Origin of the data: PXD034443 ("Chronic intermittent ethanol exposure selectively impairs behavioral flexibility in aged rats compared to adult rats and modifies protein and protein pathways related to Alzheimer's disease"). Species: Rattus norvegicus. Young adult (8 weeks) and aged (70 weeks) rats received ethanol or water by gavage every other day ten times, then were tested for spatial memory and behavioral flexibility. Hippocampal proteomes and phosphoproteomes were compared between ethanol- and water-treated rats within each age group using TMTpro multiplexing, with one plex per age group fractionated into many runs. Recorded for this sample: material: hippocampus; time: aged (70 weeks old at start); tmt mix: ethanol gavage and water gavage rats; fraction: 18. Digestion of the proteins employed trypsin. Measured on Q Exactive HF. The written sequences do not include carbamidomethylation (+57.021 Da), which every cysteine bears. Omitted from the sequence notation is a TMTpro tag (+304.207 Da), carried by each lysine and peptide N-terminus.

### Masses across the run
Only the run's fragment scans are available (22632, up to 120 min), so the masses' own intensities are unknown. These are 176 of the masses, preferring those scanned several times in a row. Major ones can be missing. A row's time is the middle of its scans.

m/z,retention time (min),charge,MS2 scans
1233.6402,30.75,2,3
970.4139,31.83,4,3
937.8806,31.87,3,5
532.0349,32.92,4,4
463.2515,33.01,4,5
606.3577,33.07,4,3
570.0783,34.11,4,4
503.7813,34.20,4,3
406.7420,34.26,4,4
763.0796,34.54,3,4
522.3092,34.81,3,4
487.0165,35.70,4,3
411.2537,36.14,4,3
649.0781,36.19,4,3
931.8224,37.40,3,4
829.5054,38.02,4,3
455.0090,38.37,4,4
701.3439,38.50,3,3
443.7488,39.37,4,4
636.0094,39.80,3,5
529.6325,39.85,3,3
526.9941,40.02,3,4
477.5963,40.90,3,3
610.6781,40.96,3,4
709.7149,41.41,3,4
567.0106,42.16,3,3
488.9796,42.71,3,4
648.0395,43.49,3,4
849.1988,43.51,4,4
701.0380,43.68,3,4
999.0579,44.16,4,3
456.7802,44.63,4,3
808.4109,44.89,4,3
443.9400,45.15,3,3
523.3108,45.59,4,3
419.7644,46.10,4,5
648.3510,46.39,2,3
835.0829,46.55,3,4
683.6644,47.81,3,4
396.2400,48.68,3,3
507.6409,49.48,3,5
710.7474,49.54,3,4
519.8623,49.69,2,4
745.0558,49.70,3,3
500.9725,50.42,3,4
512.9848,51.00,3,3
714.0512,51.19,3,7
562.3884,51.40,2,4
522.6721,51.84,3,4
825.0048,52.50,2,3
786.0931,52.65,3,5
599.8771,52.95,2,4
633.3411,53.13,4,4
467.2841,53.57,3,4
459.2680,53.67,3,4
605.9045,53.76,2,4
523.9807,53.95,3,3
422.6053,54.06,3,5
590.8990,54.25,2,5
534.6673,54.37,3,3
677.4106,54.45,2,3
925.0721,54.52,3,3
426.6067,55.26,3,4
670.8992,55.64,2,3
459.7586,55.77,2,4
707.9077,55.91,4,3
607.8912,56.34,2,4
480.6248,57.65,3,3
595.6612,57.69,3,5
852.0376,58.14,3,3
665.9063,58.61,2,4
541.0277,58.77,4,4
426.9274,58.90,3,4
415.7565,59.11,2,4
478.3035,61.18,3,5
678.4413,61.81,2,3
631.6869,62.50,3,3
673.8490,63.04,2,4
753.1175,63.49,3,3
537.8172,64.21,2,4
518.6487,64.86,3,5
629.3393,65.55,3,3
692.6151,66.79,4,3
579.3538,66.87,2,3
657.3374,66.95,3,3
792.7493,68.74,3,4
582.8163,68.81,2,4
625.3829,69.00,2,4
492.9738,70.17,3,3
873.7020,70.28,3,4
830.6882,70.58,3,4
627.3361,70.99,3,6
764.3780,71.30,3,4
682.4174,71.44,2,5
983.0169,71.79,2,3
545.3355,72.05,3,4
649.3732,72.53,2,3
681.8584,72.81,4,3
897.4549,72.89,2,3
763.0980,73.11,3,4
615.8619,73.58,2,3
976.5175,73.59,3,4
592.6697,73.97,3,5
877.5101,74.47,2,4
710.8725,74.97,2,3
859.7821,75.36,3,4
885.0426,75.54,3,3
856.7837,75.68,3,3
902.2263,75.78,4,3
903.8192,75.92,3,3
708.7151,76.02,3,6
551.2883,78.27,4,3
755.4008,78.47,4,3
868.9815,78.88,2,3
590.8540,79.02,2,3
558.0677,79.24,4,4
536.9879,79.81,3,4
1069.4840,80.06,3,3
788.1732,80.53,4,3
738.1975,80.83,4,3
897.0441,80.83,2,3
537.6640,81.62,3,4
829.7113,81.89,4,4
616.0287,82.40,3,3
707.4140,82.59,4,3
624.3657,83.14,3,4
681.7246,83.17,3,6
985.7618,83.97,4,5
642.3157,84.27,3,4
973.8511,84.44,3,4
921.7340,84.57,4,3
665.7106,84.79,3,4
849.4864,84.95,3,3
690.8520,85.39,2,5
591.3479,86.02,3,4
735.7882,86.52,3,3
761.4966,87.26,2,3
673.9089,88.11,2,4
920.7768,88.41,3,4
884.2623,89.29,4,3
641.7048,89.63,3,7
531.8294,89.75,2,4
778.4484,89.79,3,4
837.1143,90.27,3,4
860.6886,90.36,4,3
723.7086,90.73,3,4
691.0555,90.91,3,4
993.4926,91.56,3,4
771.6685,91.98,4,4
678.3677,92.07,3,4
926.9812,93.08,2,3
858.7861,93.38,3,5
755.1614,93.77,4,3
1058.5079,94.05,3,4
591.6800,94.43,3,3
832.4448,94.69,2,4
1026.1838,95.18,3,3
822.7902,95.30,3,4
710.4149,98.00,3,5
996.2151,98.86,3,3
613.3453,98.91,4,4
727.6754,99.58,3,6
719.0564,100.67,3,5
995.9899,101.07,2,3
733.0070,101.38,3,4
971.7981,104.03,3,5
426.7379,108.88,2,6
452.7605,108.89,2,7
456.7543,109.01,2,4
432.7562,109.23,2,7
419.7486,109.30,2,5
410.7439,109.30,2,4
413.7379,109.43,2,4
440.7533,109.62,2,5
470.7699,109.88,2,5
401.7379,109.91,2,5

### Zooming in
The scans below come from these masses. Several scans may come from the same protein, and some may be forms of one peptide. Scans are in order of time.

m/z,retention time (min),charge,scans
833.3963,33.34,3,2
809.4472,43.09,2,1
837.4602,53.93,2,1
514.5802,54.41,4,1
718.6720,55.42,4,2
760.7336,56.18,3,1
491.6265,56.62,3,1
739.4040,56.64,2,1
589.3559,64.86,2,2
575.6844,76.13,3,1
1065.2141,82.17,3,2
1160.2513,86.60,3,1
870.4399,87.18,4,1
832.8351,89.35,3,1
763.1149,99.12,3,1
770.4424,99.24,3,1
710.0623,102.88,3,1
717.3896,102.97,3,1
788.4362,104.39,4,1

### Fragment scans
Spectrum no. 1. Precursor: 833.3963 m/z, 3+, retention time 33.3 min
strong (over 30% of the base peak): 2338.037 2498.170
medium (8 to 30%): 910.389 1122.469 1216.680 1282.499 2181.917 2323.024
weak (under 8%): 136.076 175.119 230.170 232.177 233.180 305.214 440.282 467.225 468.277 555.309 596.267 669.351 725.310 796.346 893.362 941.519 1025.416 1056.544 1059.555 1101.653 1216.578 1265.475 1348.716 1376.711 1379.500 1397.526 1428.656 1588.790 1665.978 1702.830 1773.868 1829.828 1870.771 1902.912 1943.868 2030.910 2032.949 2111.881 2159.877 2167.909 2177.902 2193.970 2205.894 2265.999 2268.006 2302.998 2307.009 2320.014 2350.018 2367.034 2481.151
Best candidate: YSNKDCPDNAEEYER, very strong, 99%
Peak assignments: 136.08 imm. Y, 175.12 y1, 305.21 intact tag, 440.28 a1, 467.23 y3, 468.28 b1, 555.31 b2, 596.27 y4, 669.35 b3, 725.31 y5, 796.35 y6, 893.36 y7-NH3, 910.39 y7, 1025.42 y8, 1101.65 b4, 1122.47 y9, 1216.68 b5, 1265.48 y10-NH3, 1282.50 y10, 1348.72 a6, 1376.71 b6, 1397.53 y11, 1588.79 b8, 1702.83 b9, 1773.87 b10, 1829.83 y12, 1902.91 b11, 1943.87 y13, 2030.91 y14, 2498.17 prec

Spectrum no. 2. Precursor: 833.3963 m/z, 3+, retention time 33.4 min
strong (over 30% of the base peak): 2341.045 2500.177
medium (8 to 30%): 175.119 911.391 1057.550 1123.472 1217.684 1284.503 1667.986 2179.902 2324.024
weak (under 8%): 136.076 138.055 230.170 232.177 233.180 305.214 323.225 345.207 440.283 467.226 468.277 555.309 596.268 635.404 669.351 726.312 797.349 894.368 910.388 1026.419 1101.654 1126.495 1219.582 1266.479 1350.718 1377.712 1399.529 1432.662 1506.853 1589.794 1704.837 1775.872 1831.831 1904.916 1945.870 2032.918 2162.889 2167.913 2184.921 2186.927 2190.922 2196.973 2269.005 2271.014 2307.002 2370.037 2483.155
Same precursor as scan 1 and at about the same time. Recurring here: scan 1's b1, b2, b3, b4, y1, y3, y4 and y7.
Best candidate: YSNKDCPDNAEEYER, strong, 90%
Peak assignments: 136.08 imm. Y, 175.12 y1, 305.21 intact tag, 440.28 a1, 467.23 y3, 468.28 b1, 555.31 b2, 596.27 y4, 669.35 b3, 910.39 y7, 1101.65 b4

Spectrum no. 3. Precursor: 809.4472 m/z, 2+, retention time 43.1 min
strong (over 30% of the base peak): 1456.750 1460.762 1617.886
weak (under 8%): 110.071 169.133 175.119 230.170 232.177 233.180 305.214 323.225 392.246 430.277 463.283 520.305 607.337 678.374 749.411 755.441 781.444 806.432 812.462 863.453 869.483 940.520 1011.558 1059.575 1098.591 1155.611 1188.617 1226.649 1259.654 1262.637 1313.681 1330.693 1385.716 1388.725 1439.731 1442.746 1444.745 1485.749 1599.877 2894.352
Best candidate: SAGSAAGGPVEAAIR, very strong, 99%
Peak assignments: 175.12 y1, 305.21 intact tag, 392.25 b1, 430.28 y4, 463.28 b2, 520.31 b3, 607.34 b4, 678.37 b5, 749.41 b6, 755.44 y7, 806.43 b7, 812.46 y8, 863.45 b8, 869.48 y9, 940.52 y10, 1011.56 y11, 1059.58 b10, 1098.59 y12, 1155.61 y13, 1188.62 b11, 1226.65 y14, 1259.65 b12, 1330.69 b13, 1617.89 prec

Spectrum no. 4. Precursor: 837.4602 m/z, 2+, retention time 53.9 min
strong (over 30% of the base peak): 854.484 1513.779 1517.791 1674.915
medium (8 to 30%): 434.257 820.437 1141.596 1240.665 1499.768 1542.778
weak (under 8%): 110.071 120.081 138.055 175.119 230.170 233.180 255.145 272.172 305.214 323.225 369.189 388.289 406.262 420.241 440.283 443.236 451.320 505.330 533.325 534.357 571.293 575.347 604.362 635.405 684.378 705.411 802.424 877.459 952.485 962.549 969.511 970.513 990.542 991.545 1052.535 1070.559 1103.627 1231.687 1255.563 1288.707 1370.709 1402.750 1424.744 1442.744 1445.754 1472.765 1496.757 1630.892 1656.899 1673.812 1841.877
Best candidate: EVATDGLLQGNPR, very strong, 99%
Peak assignments: 175.12 y1, 255.15 y2-NH3, 272.17 y2, 305.21 intact tag, 369.19 y3-NH3, 406.26 a1, 434.26 b1, 443.24 y4, 505.33 a2, 533.33 b2, 571.29 y5, 604.36 b3, 684.38 y6, 705.41 b4, 802.42 b5-H2O, 820.44 b5, 854.48 y8, 877.46 b6, 952.49 y9-NH3, 962.55 a7, 969.51 y9, 970.51 y9 13C, 990.54 b7, 991.55 b7 13C, 1070.56 y10, 1103.63 b8, 1141.60 y11, 1231.69 b9, 1240.67 y12, 1288.71 b10, 1402.75 b11

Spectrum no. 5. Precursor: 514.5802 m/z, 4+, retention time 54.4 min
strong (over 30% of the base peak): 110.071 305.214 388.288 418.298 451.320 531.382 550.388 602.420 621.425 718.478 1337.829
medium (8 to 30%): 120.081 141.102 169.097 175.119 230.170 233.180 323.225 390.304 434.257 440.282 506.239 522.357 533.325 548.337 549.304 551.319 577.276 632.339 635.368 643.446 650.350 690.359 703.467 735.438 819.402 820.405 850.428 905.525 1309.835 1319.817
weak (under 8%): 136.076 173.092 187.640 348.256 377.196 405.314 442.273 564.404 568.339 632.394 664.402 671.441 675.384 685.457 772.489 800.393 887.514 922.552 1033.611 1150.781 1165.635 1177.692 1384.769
Best candidate: LIATSDKPAVK, very strong, 99%
Peak assignments: 141.10 int. PA-CO, 169.10 int. PA, 173.09 int. AT, 305.21 intact tag, 390.30 a1, 418.30 b1, 451.32 y1, 531.38 b2, 548.34 int. DK, 550.39 y2, 602.42 b3, 621.43 y3, 635.37 int. SDK, 685.46 b4-H2O, 703.47 b4, 718.48 y4, 772.49 b5-H2O, 887.51 b6-H2O, 905.53 b6, 1150.78 y5, 1309.84 a7, 1319.82 b7-H2O, 1337.83 b7

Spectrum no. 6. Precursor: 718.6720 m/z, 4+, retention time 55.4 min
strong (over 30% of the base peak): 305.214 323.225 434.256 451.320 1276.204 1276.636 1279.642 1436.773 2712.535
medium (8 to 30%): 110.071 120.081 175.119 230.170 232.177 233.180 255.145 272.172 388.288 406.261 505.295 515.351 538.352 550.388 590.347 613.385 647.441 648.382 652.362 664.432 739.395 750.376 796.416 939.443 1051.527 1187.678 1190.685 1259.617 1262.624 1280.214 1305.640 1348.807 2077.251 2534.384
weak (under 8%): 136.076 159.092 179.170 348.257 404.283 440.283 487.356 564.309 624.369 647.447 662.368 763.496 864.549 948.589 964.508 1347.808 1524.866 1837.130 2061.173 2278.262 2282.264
Best candidate: EAFSGPAAGKPFRPQALSK, very strong, 99%
Peak assignments: 120.08 imm. F, 305.21 intact tag, 406.26 a1, 434.26 b1, 451.32 y1, 505.30 b2, 538.35 y2, 624.37 a3, 652.36 b3, 739.40 b4, 796.42 b5, 964.51 b7, 1347.81 y9, 1524.87 b10, 1837.13 y11

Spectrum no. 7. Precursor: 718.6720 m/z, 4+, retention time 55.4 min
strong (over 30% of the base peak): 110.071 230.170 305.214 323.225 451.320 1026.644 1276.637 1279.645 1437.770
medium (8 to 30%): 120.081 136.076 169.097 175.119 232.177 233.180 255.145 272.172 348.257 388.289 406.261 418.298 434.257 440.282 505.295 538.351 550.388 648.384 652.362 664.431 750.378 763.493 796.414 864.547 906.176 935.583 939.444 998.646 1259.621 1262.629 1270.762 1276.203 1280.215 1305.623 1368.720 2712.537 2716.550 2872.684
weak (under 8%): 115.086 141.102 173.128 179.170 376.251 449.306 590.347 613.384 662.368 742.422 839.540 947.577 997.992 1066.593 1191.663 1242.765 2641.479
Same precursor as scan 6 and at about the same time. Recurring here: scan 6's b1, b2, b3, b5, y1 and y2.
Best candidate: EAFSGPAAGKPFRPQALSK, strong, 90%
Peak assignments: 120.08 imm. F, 305.21 intact tag, 406.26 a1, 434.26 b1, 451.32 y1, 505.30 b2, 538.35 y2, 652.36 b3, 796.41 b5, 947.58 y6, 1066.59 b15-H2O 2+

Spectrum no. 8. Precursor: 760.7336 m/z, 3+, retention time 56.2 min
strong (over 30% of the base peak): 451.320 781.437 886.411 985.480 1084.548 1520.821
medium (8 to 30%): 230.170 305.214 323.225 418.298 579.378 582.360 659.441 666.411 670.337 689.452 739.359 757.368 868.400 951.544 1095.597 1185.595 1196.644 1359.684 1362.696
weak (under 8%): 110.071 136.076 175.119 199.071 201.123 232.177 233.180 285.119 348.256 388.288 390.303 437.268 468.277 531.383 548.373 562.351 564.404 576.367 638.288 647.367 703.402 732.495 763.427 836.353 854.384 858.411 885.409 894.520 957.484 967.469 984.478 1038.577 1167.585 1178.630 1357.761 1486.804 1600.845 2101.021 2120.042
Best candidate: YSN[+0.9840]SEVVTGSGLDSQK, very strong, 98%
Peak assignments: 136.08 imm. Y, 201.12 int. VT, 305.21 intact tag, 451.32 y1, 468.28 b1, 562.35 y2-NH3, 579.38 y2, 666.41 y3, 670.34 b3, 739.36 b4-H2O, 757.37 b4, 763.43 y4-H2O, 781.44 y4, 858.41 a5, 868.40 b5-H2O, 886.41 b5, 894.52 y5, 951.54 y6, 957.48 a6, 967.47 b6-H2O, 985.48 b6, 1038.58 y7, 1084.55 b7, 1095.60 y8, 1167.59 b8-H2O, 1178.63 y9-H2O, 1185.60 b8, 1196.64 y9

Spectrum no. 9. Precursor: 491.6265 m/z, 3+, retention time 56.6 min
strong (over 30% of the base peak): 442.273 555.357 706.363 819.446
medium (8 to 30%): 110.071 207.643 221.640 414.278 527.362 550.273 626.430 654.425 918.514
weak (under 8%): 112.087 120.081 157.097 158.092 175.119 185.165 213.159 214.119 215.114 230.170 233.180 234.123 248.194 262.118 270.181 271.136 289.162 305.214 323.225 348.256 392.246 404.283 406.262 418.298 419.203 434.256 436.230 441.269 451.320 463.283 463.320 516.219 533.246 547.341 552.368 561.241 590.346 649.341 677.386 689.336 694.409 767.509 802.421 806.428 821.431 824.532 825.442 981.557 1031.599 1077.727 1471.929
Best candidate: HIVLGVNFGGR, very strong, 99%
Peak assignments: 110.07 imm. H, 112.09 imm. R-NH3, 120.08 imm. F, 157.10 int. GV, 158.09 y1-NH3, 175.12 y1, 185.17 int. IV-CO, 213.16 int. IV, 214.12 int. VN, 215.11 y2-NH3, 221.64 b1 2+, 234.12 int. NF-CO, 262.12 int. NF, 270.18 int. VLG, 289.16 y3, 305.21 intact tag, 414.28 a1, 419.20 y4-NH3, 436.23 y4, 442.27 b1, 527.36 a2, 533.25 y5-NH3, 550.27 y5, 555.36 b2, 626.43 a3, 649.34 y6, 654.43 b3, 689.34 y7-NH3, 706.36 y7, 767.51 b4, 802.42 y8-NH3, 819.45 y8, 824.53 b5, 918.51 y9, 1031.60 y10

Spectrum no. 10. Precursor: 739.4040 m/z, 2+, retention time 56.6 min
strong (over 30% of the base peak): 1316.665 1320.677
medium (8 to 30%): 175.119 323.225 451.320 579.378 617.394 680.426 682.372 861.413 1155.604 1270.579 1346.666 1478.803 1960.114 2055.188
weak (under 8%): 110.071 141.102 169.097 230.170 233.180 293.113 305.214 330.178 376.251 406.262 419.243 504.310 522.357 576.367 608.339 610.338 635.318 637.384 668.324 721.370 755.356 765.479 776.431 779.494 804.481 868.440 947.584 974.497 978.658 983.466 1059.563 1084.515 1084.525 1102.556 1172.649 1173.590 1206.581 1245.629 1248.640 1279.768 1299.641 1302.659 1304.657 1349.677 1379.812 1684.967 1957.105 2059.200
Best candidate: AQLPESELMR, very strong, 99%
Peak assignments: 175.12 y1, 305.21 intact tag, 376.25 b1, 419.24 y3, 504.31 b2, 617.39 b3, 635.32 y5, 861.41 y7, 974.50 y8, 1059.56 b7, 1102.56 y9, 1172.65 b8

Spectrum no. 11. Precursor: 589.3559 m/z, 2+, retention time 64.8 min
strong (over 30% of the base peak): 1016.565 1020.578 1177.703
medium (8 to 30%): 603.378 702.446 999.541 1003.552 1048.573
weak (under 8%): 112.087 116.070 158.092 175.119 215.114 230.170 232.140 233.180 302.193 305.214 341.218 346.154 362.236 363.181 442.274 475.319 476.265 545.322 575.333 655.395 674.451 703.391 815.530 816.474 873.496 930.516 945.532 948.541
Best candidate: GLQVLMGR, very strong, 99%
Peak assignments: 112.09 imm. R-NH3, 158.09 y1-NH3, 175.12 y1, 215.11 y2-NH3, 232.14 y2, 305.21 intact tag, 346.15 y3-NH3, 362.24 b1, 363.18 y3, 475.32 b2, 476.27 y4, 575.33 y5, 603.38 b3, 674.45 a4, 702.45 b4, 703.39 y6, 815.53 b5, 816.47 y7, 1177.70 prec

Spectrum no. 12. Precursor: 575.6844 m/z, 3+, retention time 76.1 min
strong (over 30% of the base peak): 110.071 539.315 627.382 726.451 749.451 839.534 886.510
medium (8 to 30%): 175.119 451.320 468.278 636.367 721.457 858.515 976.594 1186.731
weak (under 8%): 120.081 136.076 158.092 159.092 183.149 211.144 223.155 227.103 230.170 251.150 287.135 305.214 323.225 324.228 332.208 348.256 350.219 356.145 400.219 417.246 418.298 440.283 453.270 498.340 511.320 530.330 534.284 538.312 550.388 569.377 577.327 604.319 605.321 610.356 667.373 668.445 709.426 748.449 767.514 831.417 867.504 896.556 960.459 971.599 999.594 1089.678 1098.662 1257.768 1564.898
Best candidate: YAPLHLVPLIER, very strong, 99%
Peak assignments: 110.07 imm. H, 136.08 imm. Y, 158.09 y1-NH3, 175.12 y1, 183.15 int. PL-CO, 211.14 int. PL, 223.16 int. LH-CO, 251.15 int. LH, 287.14 y2-NH3, 305.21 intact tag, 324.23 int. PLI, 350.22 int. HLV, 400.22 y3-NH3, 417.25 y3, 440.28 a1, 453.27 int. PLIE, 468.28 b1, 511.32 a2, 530.33 y4, 539.32 b2, 610.36 y5-NH3, 627.38 y5, 636.37 b3, 709.43 y6-NH3, 721.46 a4, 726.45 y6, 749.45 b4, 839.53 y7, 858.52 a5, 886.51 b5, 971.60 a6, 976.59 y8, 999.59 b6, 1089.68 y9, 1098.66 b7, 1186.73 y10, 1257.77 y11
Apparently also in the isolation window: DGGAPEEVVAPLLR (3+), giving 498.34 y4, 534.28 b3, 569.38 y5, 605.32 b4, 668.45 y6, 767.51 y7, 831.42 b6, 896.56 y8, 960.46 b7

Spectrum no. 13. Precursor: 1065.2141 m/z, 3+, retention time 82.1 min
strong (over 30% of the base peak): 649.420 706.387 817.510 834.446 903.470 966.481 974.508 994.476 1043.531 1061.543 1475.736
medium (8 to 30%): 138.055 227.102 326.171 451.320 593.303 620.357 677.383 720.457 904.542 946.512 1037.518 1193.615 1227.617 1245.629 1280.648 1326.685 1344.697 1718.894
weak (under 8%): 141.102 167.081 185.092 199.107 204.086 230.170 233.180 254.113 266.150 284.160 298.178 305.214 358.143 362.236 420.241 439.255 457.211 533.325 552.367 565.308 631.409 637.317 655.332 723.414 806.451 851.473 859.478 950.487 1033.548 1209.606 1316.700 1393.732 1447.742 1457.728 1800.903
Best candidate: DLSGPEASPSVMPEVLSECSPAPTK, very strong, 99%
Peak assignments: 167.08 int. SP-H2O, 185.09 int. SP, 199.11 int. PT, 227.10 int. PE, 266.15 int. PAP, 284.16 int. PSV, 305.21 intact tag, 326.17 int. PEV, 358.14 int. MPE, 420.24 b1, 439.26 int. PEVL, 451.32 y1, 457.21 int. VMPE, 533.33 b2, 552.37 y2, 620.36 b3, 631.41 y3-H2O, 649.42 y3, 655.33 int. PEVLSE, 677.38 b4, 720.46 y4, 817.51 y5, 903.47 b6, 904.54 y6, 946.51 a7, 974.51 b7, 1033.55 a8, 1043.53 b8-H2O, 1061.54 b8, 1193.62 y8, 1227.62 b10-H2O, 1245.63 b10, 1280.65 y9, 1316.70 a11, 1326.69 b11-H2O, 1344.70 b11, 1393.73 y10, 1447.74 a12, 1457.73 b12-H2O, 1475.74 b12, 1718.89 y13, 1800.90 b15

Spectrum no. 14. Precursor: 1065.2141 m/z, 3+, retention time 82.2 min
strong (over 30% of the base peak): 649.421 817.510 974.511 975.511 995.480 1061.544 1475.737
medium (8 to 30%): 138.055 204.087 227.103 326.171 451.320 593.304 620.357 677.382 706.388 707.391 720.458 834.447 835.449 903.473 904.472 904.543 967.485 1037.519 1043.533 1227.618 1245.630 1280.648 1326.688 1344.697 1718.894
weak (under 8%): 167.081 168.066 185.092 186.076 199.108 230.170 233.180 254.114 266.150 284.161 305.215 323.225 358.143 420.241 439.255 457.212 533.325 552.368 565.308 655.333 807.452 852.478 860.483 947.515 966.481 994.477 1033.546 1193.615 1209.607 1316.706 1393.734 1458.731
The same precursor as scan 13 and at about the same time. Shared peaks include that scan's y3, y4, y5, y6, y8, y9, y10 and y13.
Best candidate: DLSGPEASPSVMPEVLSECSPAPTK, very strong, 99%
Peak assignments: 167.08 int. SP-H2O, 185.09 int. SP, 199.11 int. PT, 227.10 int. PE, 266.15 int. PAP, 284.16 int. PSV, 305.22 intact tag, 326.17 int. PEV, 358.14 int. MPE, 420.24 b1, 439.26 int. PEVL, 451.32 y1, 457.21 int. VMPE, 533.33 b2, 552.37 y2, 620.36 b3, 649.42 y3, 655.33 int. PEVLSE, 677.38 b4, 720.46 y4, 817.51 y5, 903.47 b6, 904.54 y6, 974.51 b7, 1033.55 a8, 1043.53 b8-H2O, 1061.54 b8, 1193.62 y8, 1227.62 b10-H2O, 1245.63 b10, 1280.65 y9, 1316.71 a11, 1326.69 b11-H2O, 1344.70 b11, 1393.73 y10, 1475.74 b12, 1718.89 y13

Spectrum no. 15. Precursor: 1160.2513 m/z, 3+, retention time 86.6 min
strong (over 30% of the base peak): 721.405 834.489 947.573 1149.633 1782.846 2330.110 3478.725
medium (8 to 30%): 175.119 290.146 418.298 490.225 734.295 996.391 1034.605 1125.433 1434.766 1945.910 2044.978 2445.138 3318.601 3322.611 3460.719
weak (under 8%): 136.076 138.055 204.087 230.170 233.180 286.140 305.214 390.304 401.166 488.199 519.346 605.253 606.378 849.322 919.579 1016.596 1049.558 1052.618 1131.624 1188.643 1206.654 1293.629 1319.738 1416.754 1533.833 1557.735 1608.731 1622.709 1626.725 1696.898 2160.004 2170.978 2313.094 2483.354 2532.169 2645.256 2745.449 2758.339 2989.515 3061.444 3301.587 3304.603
Best candidate: ITSDLLSN[+0.9840]GIDVYPQKEFDEDAEDR, very strong, 99%
Peak assignments: 136.08 imm. Y, 175.12 y1, 286.14 int. N[+0.9840]GI, 290.15 y2, 305.21 intact tag, 390.30 a1, 401.17 int. N[+0.9840]GID, 418.30 b1, 490.23 y4, 519.35 b2, 605.25 y5, 606.38 b3, 721.41 b4, 734.30 y6, 834.49 b5, 849.32 y7, 919.58 a6, 947.57 b6, 996.39 y8, 1016.60 b7-H2O, 1034.61 b7, 1049.56 int. PQKEFD, 1125.43 y9, 1131.62 b8-H2O, 1149.63 b8, 1188.64 b9-H2O, 1206.65 b9, 1319.74 b10, 1416.75 b11-H2O, 1434.77 b11, 1533.83 b12, 1557.74 y10, 1696.90 b13, 1782.85 y12, 1945.91 y13, 2044.98 y14, 2160.00 y15, 2313.09 y17-NH3, 2330.11 y17, 2445.14 y18, 2483.35 b17, 2532.17 y19, 2645.26 y20, 2745.45 b19, 2758.34 y21, 2989.52 b21, 3061.44 y24, 3304.60 b24, 3478.73 prec

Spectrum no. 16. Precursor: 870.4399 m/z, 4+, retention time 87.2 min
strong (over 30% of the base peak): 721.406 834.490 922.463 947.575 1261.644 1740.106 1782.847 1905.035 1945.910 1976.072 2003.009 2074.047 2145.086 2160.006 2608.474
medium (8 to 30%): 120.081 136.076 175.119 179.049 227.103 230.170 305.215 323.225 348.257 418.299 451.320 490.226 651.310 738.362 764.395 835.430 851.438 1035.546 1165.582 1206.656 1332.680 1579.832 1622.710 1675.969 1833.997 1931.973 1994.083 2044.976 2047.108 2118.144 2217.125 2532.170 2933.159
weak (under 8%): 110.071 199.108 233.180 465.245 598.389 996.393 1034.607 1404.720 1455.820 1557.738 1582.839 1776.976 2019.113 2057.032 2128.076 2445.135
The same neutral mass as scan 15, at another charge. Recurring here: scan 15's y8, y10, y12, y13, y14, y15, y18 and y19.
Best candidate: ITSDLLSN[+0.9840]GIDVYPQKEFDEDAEDR, strong, 95%
Peak assignments: 120.08 imm. F, 136.08 imm. Y, 175.12 y1, 305.22 intact tag, 418.30 b1, 490.23 y4, 721.41 b4, 834.49 b5, 947.58 b6, 996.39 y8, 1034.61 b7, 1206.66 b9, 1557.74 y10, 1782.85 y12, 1945.91 y13, 2044.98 y14, 2160.01 y15, 2445.14 y18, 2532.17 y19

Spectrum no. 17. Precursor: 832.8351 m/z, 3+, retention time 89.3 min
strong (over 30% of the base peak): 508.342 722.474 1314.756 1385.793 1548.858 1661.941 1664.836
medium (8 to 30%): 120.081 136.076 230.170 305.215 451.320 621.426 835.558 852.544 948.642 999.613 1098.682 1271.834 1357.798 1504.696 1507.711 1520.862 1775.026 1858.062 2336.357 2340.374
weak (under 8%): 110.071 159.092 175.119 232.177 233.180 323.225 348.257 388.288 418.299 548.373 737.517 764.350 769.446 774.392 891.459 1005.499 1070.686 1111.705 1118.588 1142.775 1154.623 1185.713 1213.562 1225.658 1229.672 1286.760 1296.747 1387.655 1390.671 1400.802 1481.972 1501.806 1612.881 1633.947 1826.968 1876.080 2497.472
Best candidate: KDFVSEAYLLTLGK, weak, 50%; or KDFVSEAYLITLGK, weak, 50%
The I/L forms fit the peaks equally well.
Peak assignments, assuming the first: 120.08 imm. F, 136.08 imm. Y, 305.22 intact tag, 451.32 y1, 508.34 y2, 621.43 y3, 722.47 y4, 737.52 b1, 835.56 y5, 852.54 b2, 948.64 y6, 999.61 b3, 1070.69 a4, 1098.68 b4, 1111.71 y7, 1185.71 b5, 1286.76 a6, 1296.75 b6-H2O, 1314.76 b6, 1357.80 a7, 1385.79 b7, 1520.86 a8, 1548.86 b8, 1633.95 a9, 1661.94 b9, 1775.03 b10, 1858.06 b11-H2O, 1876.08 b11

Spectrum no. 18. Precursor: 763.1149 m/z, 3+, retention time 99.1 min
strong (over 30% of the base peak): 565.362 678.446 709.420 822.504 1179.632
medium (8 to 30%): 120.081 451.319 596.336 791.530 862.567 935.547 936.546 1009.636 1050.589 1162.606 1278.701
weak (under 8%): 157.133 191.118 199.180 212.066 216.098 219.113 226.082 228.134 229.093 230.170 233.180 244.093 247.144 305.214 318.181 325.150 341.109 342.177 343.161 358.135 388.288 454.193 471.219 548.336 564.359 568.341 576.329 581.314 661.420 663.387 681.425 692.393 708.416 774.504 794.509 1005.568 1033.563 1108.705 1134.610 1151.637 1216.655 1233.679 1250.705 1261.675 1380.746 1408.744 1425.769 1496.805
Best candidate: YQILNNEVFAILNK, very strong, 99%
Peak assignments: 120.08 imm. F, 191.12 int. FA-CO, 216.10 int. NE-CO, 219.11 int. FA, 226.08 int. NE-H2O, 228.13 int. LN, 229.09 int. NN, 244.09 int. NE, 247.14 int. VF, 305.21 intact tag, 318.18 int. VFA, 325.15 int. NEV-H2O, 342.18 int. LNN, 343.16 int. NEV, 358.14 int. NNE, 451.32 y1, 471.22 int. LNNE, 548.34 y2-NH3, 565.36 y2, 568.34 a2, 596.34 b2, 661.42 y3-NH3, 678.45 y3, 681.43 a3, 692.39 b3-NH3, 709.42 b3, 774.50 y4-NH3, 791.53 y4, 794.51 a4, 822.50 b4, 862.57 y5, 936.55 b5, 1009.64 y6, 1033.56 b6-NH3, 1050.59 b6, 1108.71 y7, 1151.64 a7, 1162.61 b7-NH3, 1179.63 b7, 1250.71 a8, 1261.68 b8-NH3, 1278.70 b8, 1408.74 b9-NH3, 1425.77 b9, 1496.81 b10

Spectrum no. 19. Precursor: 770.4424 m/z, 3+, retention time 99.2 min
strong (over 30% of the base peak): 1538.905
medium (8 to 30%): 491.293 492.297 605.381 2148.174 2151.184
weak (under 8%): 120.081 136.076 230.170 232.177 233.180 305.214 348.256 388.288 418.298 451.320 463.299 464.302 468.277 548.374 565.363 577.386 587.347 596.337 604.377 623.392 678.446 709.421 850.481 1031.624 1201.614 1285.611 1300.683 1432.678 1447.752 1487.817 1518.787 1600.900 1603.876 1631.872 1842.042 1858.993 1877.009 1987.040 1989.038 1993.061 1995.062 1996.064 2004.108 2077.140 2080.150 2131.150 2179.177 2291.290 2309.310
Best candidate: YQILNNEVFAILNK plus a sodium ion in place of a proton (+21.982 Da), site not determined, weak, 40%
Peak assignments: 120.08 imm. F, 136.08 imm. Y, 305.21 intact tag, 451.32 y1, 468.28 b1, 565.36 y2, 596.34 b2, 678.45 y3, 709.42 b3, 1201.61 b7, 1300.68 b8, 1447.75 b9, 1487.82 y10, 1518.79 b10, 1600.90 y11, 1603.88 a11, 1631.87 b11, 1842.04 y13, 1858.99 b13, 2309.31 prec

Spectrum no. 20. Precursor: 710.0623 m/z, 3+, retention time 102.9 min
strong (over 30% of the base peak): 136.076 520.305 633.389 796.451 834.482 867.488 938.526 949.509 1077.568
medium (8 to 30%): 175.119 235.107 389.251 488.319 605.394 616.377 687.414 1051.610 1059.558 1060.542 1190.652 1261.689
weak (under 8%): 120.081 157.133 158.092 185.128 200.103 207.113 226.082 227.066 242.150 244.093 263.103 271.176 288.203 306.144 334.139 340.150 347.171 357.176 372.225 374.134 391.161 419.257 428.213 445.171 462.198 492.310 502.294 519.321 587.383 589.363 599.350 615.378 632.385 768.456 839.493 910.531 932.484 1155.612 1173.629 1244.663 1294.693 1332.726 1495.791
Best candidate: NTIYAALQDFAQVTLR, very strong, 99%
Peak assignments: 120.08 imm. F, 136.08 imm. Y, 157.13 int. AL-CO, 158.09 y1-NH3, 175.12 y1, 185.13 int. AL, 200.10 int. AQ, 207.11 int. YA-CO, 235.11 int. YA, 242.15 int. LQ, 244.09 int. QD, 263.10 int. DF, 271.18 y2-NH3, 288.20 y2, 306.14 int. YAA, 334.14 int. DFA, 347.17 int. FAQ, 357.18 int. LQD, 372.23 y3-NH3, 389.25 y3, 391.16 int. QDF, 419.26 b1, 428.21 int. ALQD, 462.20 int. QDFA, 488.32 y4, 492.31 a2, 502.29 b2-H2O, 520.31 b2, 599.35 y5-NH3, 605.39 a3, 615.38 b3-H2O, 616.38 y5, 633.39 b3, 687.41 y6, 768.46 a4, 796.45 b4, 834.48 y7, 839.49 a5, 867.49 b5, 910.53 a6, 932.48 y8-NH3, 938.53 b6, 949.51 y8, 1051.61 b7, 1059.56 y9-H2O, 1060.54 y9-NH3, 1077.57 y9, 1173.63 y10-NH3, 1190.65 y10, 1244.66 y11-NH3, 1261.69 y11, 1294.69 b9, 1332.73 y12, 1495.79 y13

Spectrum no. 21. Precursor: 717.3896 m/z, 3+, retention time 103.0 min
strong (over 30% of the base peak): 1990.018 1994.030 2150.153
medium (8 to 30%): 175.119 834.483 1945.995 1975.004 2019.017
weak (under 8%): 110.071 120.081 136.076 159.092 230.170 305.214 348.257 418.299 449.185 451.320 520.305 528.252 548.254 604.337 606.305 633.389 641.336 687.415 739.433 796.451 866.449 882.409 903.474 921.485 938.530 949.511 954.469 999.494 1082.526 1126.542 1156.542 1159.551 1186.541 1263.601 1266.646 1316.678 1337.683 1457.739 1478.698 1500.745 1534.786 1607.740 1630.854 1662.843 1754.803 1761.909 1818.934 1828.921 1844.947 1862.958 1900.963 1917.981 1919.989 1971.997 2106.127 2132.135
Against scan 20, the neutral mass is about 21.98 Da heavier. The peaks in common include scan 20's b2, b3, b4, b6, y1, y6 and y7. Shifted by that mass: that scan's b9 to 1316.68.
Best candidate: NTIYAALQDFAQVTLR and a sodium ion in place of a proton (+21.982 Da), position not fixed by the fragments, strong, 90%
Peak assignments: 120.08 imm. F, 136.08 imm. Y, 175.12 y1, 305.21 intact tag, 520.31 b2, 633.39 b3, 687.42 y6, 796.45 b4, 834.48 y7, 866.45 y15 2+, 938.53 b6, 954.47 y8-NH3, 1082.53 y9-NH3, 1266.65 y11-NH3, 1316.68 b9, 1337.68 y12-NH3, 1500.75 y13-NH3, 1534.79 b11, 1630.85 y14, 1662.84 b12, 1761.91 b13, 1844.95 b14-H2O, 1862.96 b14, 2150.15 prec

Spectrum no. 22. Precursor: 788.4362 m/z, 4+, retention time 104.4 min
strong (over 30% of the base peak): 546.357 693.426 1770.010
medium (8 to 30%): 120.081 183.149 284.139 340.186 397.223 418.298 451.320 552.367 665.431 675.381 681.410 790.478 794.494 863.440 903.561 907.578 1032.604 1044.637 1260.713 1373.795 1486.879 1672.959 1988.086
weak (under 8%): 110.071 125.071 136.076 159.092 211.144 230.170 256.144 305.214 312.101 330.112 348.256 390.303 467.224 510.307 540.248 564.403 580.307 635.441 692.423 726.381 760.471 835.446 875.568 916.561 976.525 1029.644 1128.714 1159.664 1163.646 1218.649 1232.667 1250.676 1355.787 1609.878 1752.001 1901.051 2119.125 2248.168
Best candidate: IQFPIEMSMPWILTDHILETK, very strong, 99%
Peak assignments: 110.07 imm. H, 120.08 imm. F, 159.09 imm. W, 183.15 int. PI-CO, 211.14 int. PI, 256.14 int. PW-CO, 284.14 int. PW, 305.21 intact tag, 340.19 int. PIE, 390.30 a1, 397.22 int. PWI, 418.30 b1, 451.32 y1, 467.22 int. LTDH, 510.31 int. PWIL, 546.36 b2, 552.37 y2, 665.43 a3, 681.41 y3, 693.43 b3, 726.38 int. PWILTD, 790.48 b4, 794.49 y4, 875.57 a5, 903.56 b5, 907.58 y5, 1032.60 b6, 1044.64 y6, 1159.66 y7, 1163.65 b7, 1232.67 b8-H2O, 1250.68 b8, 1260.71 y8, 1355.79 y9-H2O, 1373.80 y9, 1486.88 y10, 1672.96 y11, 1752.00 y12-H2O, 1770.01 y12, 1901.05 y13, 1988.09 y14, 2119.13 y15, 2248.17 y16

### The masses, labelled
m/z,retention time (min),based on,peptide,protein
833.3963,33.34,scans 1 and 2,YSNKDCPDNAEEYER,a variant or close relative of Cyfip2
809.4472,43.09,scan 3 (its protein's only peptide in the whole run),SAGSAAGGPVEAAIR,Bola1 (rests on one peptide)
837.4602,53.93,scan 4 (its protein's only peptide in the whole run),EVATDGLLQGNPR,Fkbp15 (rests on one peptide)
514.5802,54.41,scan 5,LIATSDKPAVK,Kctd10
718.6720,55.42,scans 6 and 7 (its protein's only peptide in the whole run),EAFSGPAAGKPFRPQALSK,Aak1 (rests on one peptide)
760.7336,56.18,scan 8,YSN[+0.9840]SEVVTGSGLDSQK,Cyfip2
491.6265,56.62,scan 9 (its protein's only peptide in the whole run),HIVLGVNFGGR,Vash1 (rests on one peptide)
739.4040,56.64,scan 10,AQLPESELMR,Zfyve27
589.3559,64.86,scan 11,GLQVLMGR,Cyfip2
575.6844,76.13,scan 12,YAPLHLVPLIER,Cyfip2
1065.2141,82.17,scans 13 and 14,DLSGPEASPSVMPEVLSECSPAPTK,Zfyve27
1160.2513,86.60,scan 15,ITSDLLSN[+0.9840]GIDVYPQKEFDEDAEDR,Septin9
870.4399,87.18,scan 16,ITSDLLSN[+0.9840]GIDVYPQKEFDEDAEDR,Septin9
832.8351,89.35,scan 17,KDFVSEAYLLTLGK (I or L uncertain),Cyfip2
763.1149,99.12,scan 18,YQILNNEVFAILNK,Cyfip2
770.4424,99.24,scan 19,YQILNNEVFAILNK with a sodium ion in place of a proton (+21.982 Da); the site is not settled (only a guess),"Cyfip2, if the peptide is right"
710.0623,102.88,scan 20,NTIYAALQDFAQVTLR,Cyfip2
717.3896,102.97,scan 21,NTIYAALQDFAQVTLR + a sodium ion in place of a proton (+21.982 Da) (site open),Cyfip2
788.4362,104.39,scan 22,IQFPIEMSMPWILTDHILETK,Cyfip2

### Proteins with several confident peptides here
- Scans 1, 2, 8, 11, 12, 17, 18, 20, 21 and 22: 8 peptides of Cytoplasmic FMR1-interacting protein (Cyfip2, D3ZX82) or of its close relatives. Scan 19 may belong here too.
- Scans 10, 13 and 14: 2 peptides of Protrudin (Zfyve27, Q6P7B7). These scans cover residues 7-31 and 115-124 of its 404 residues.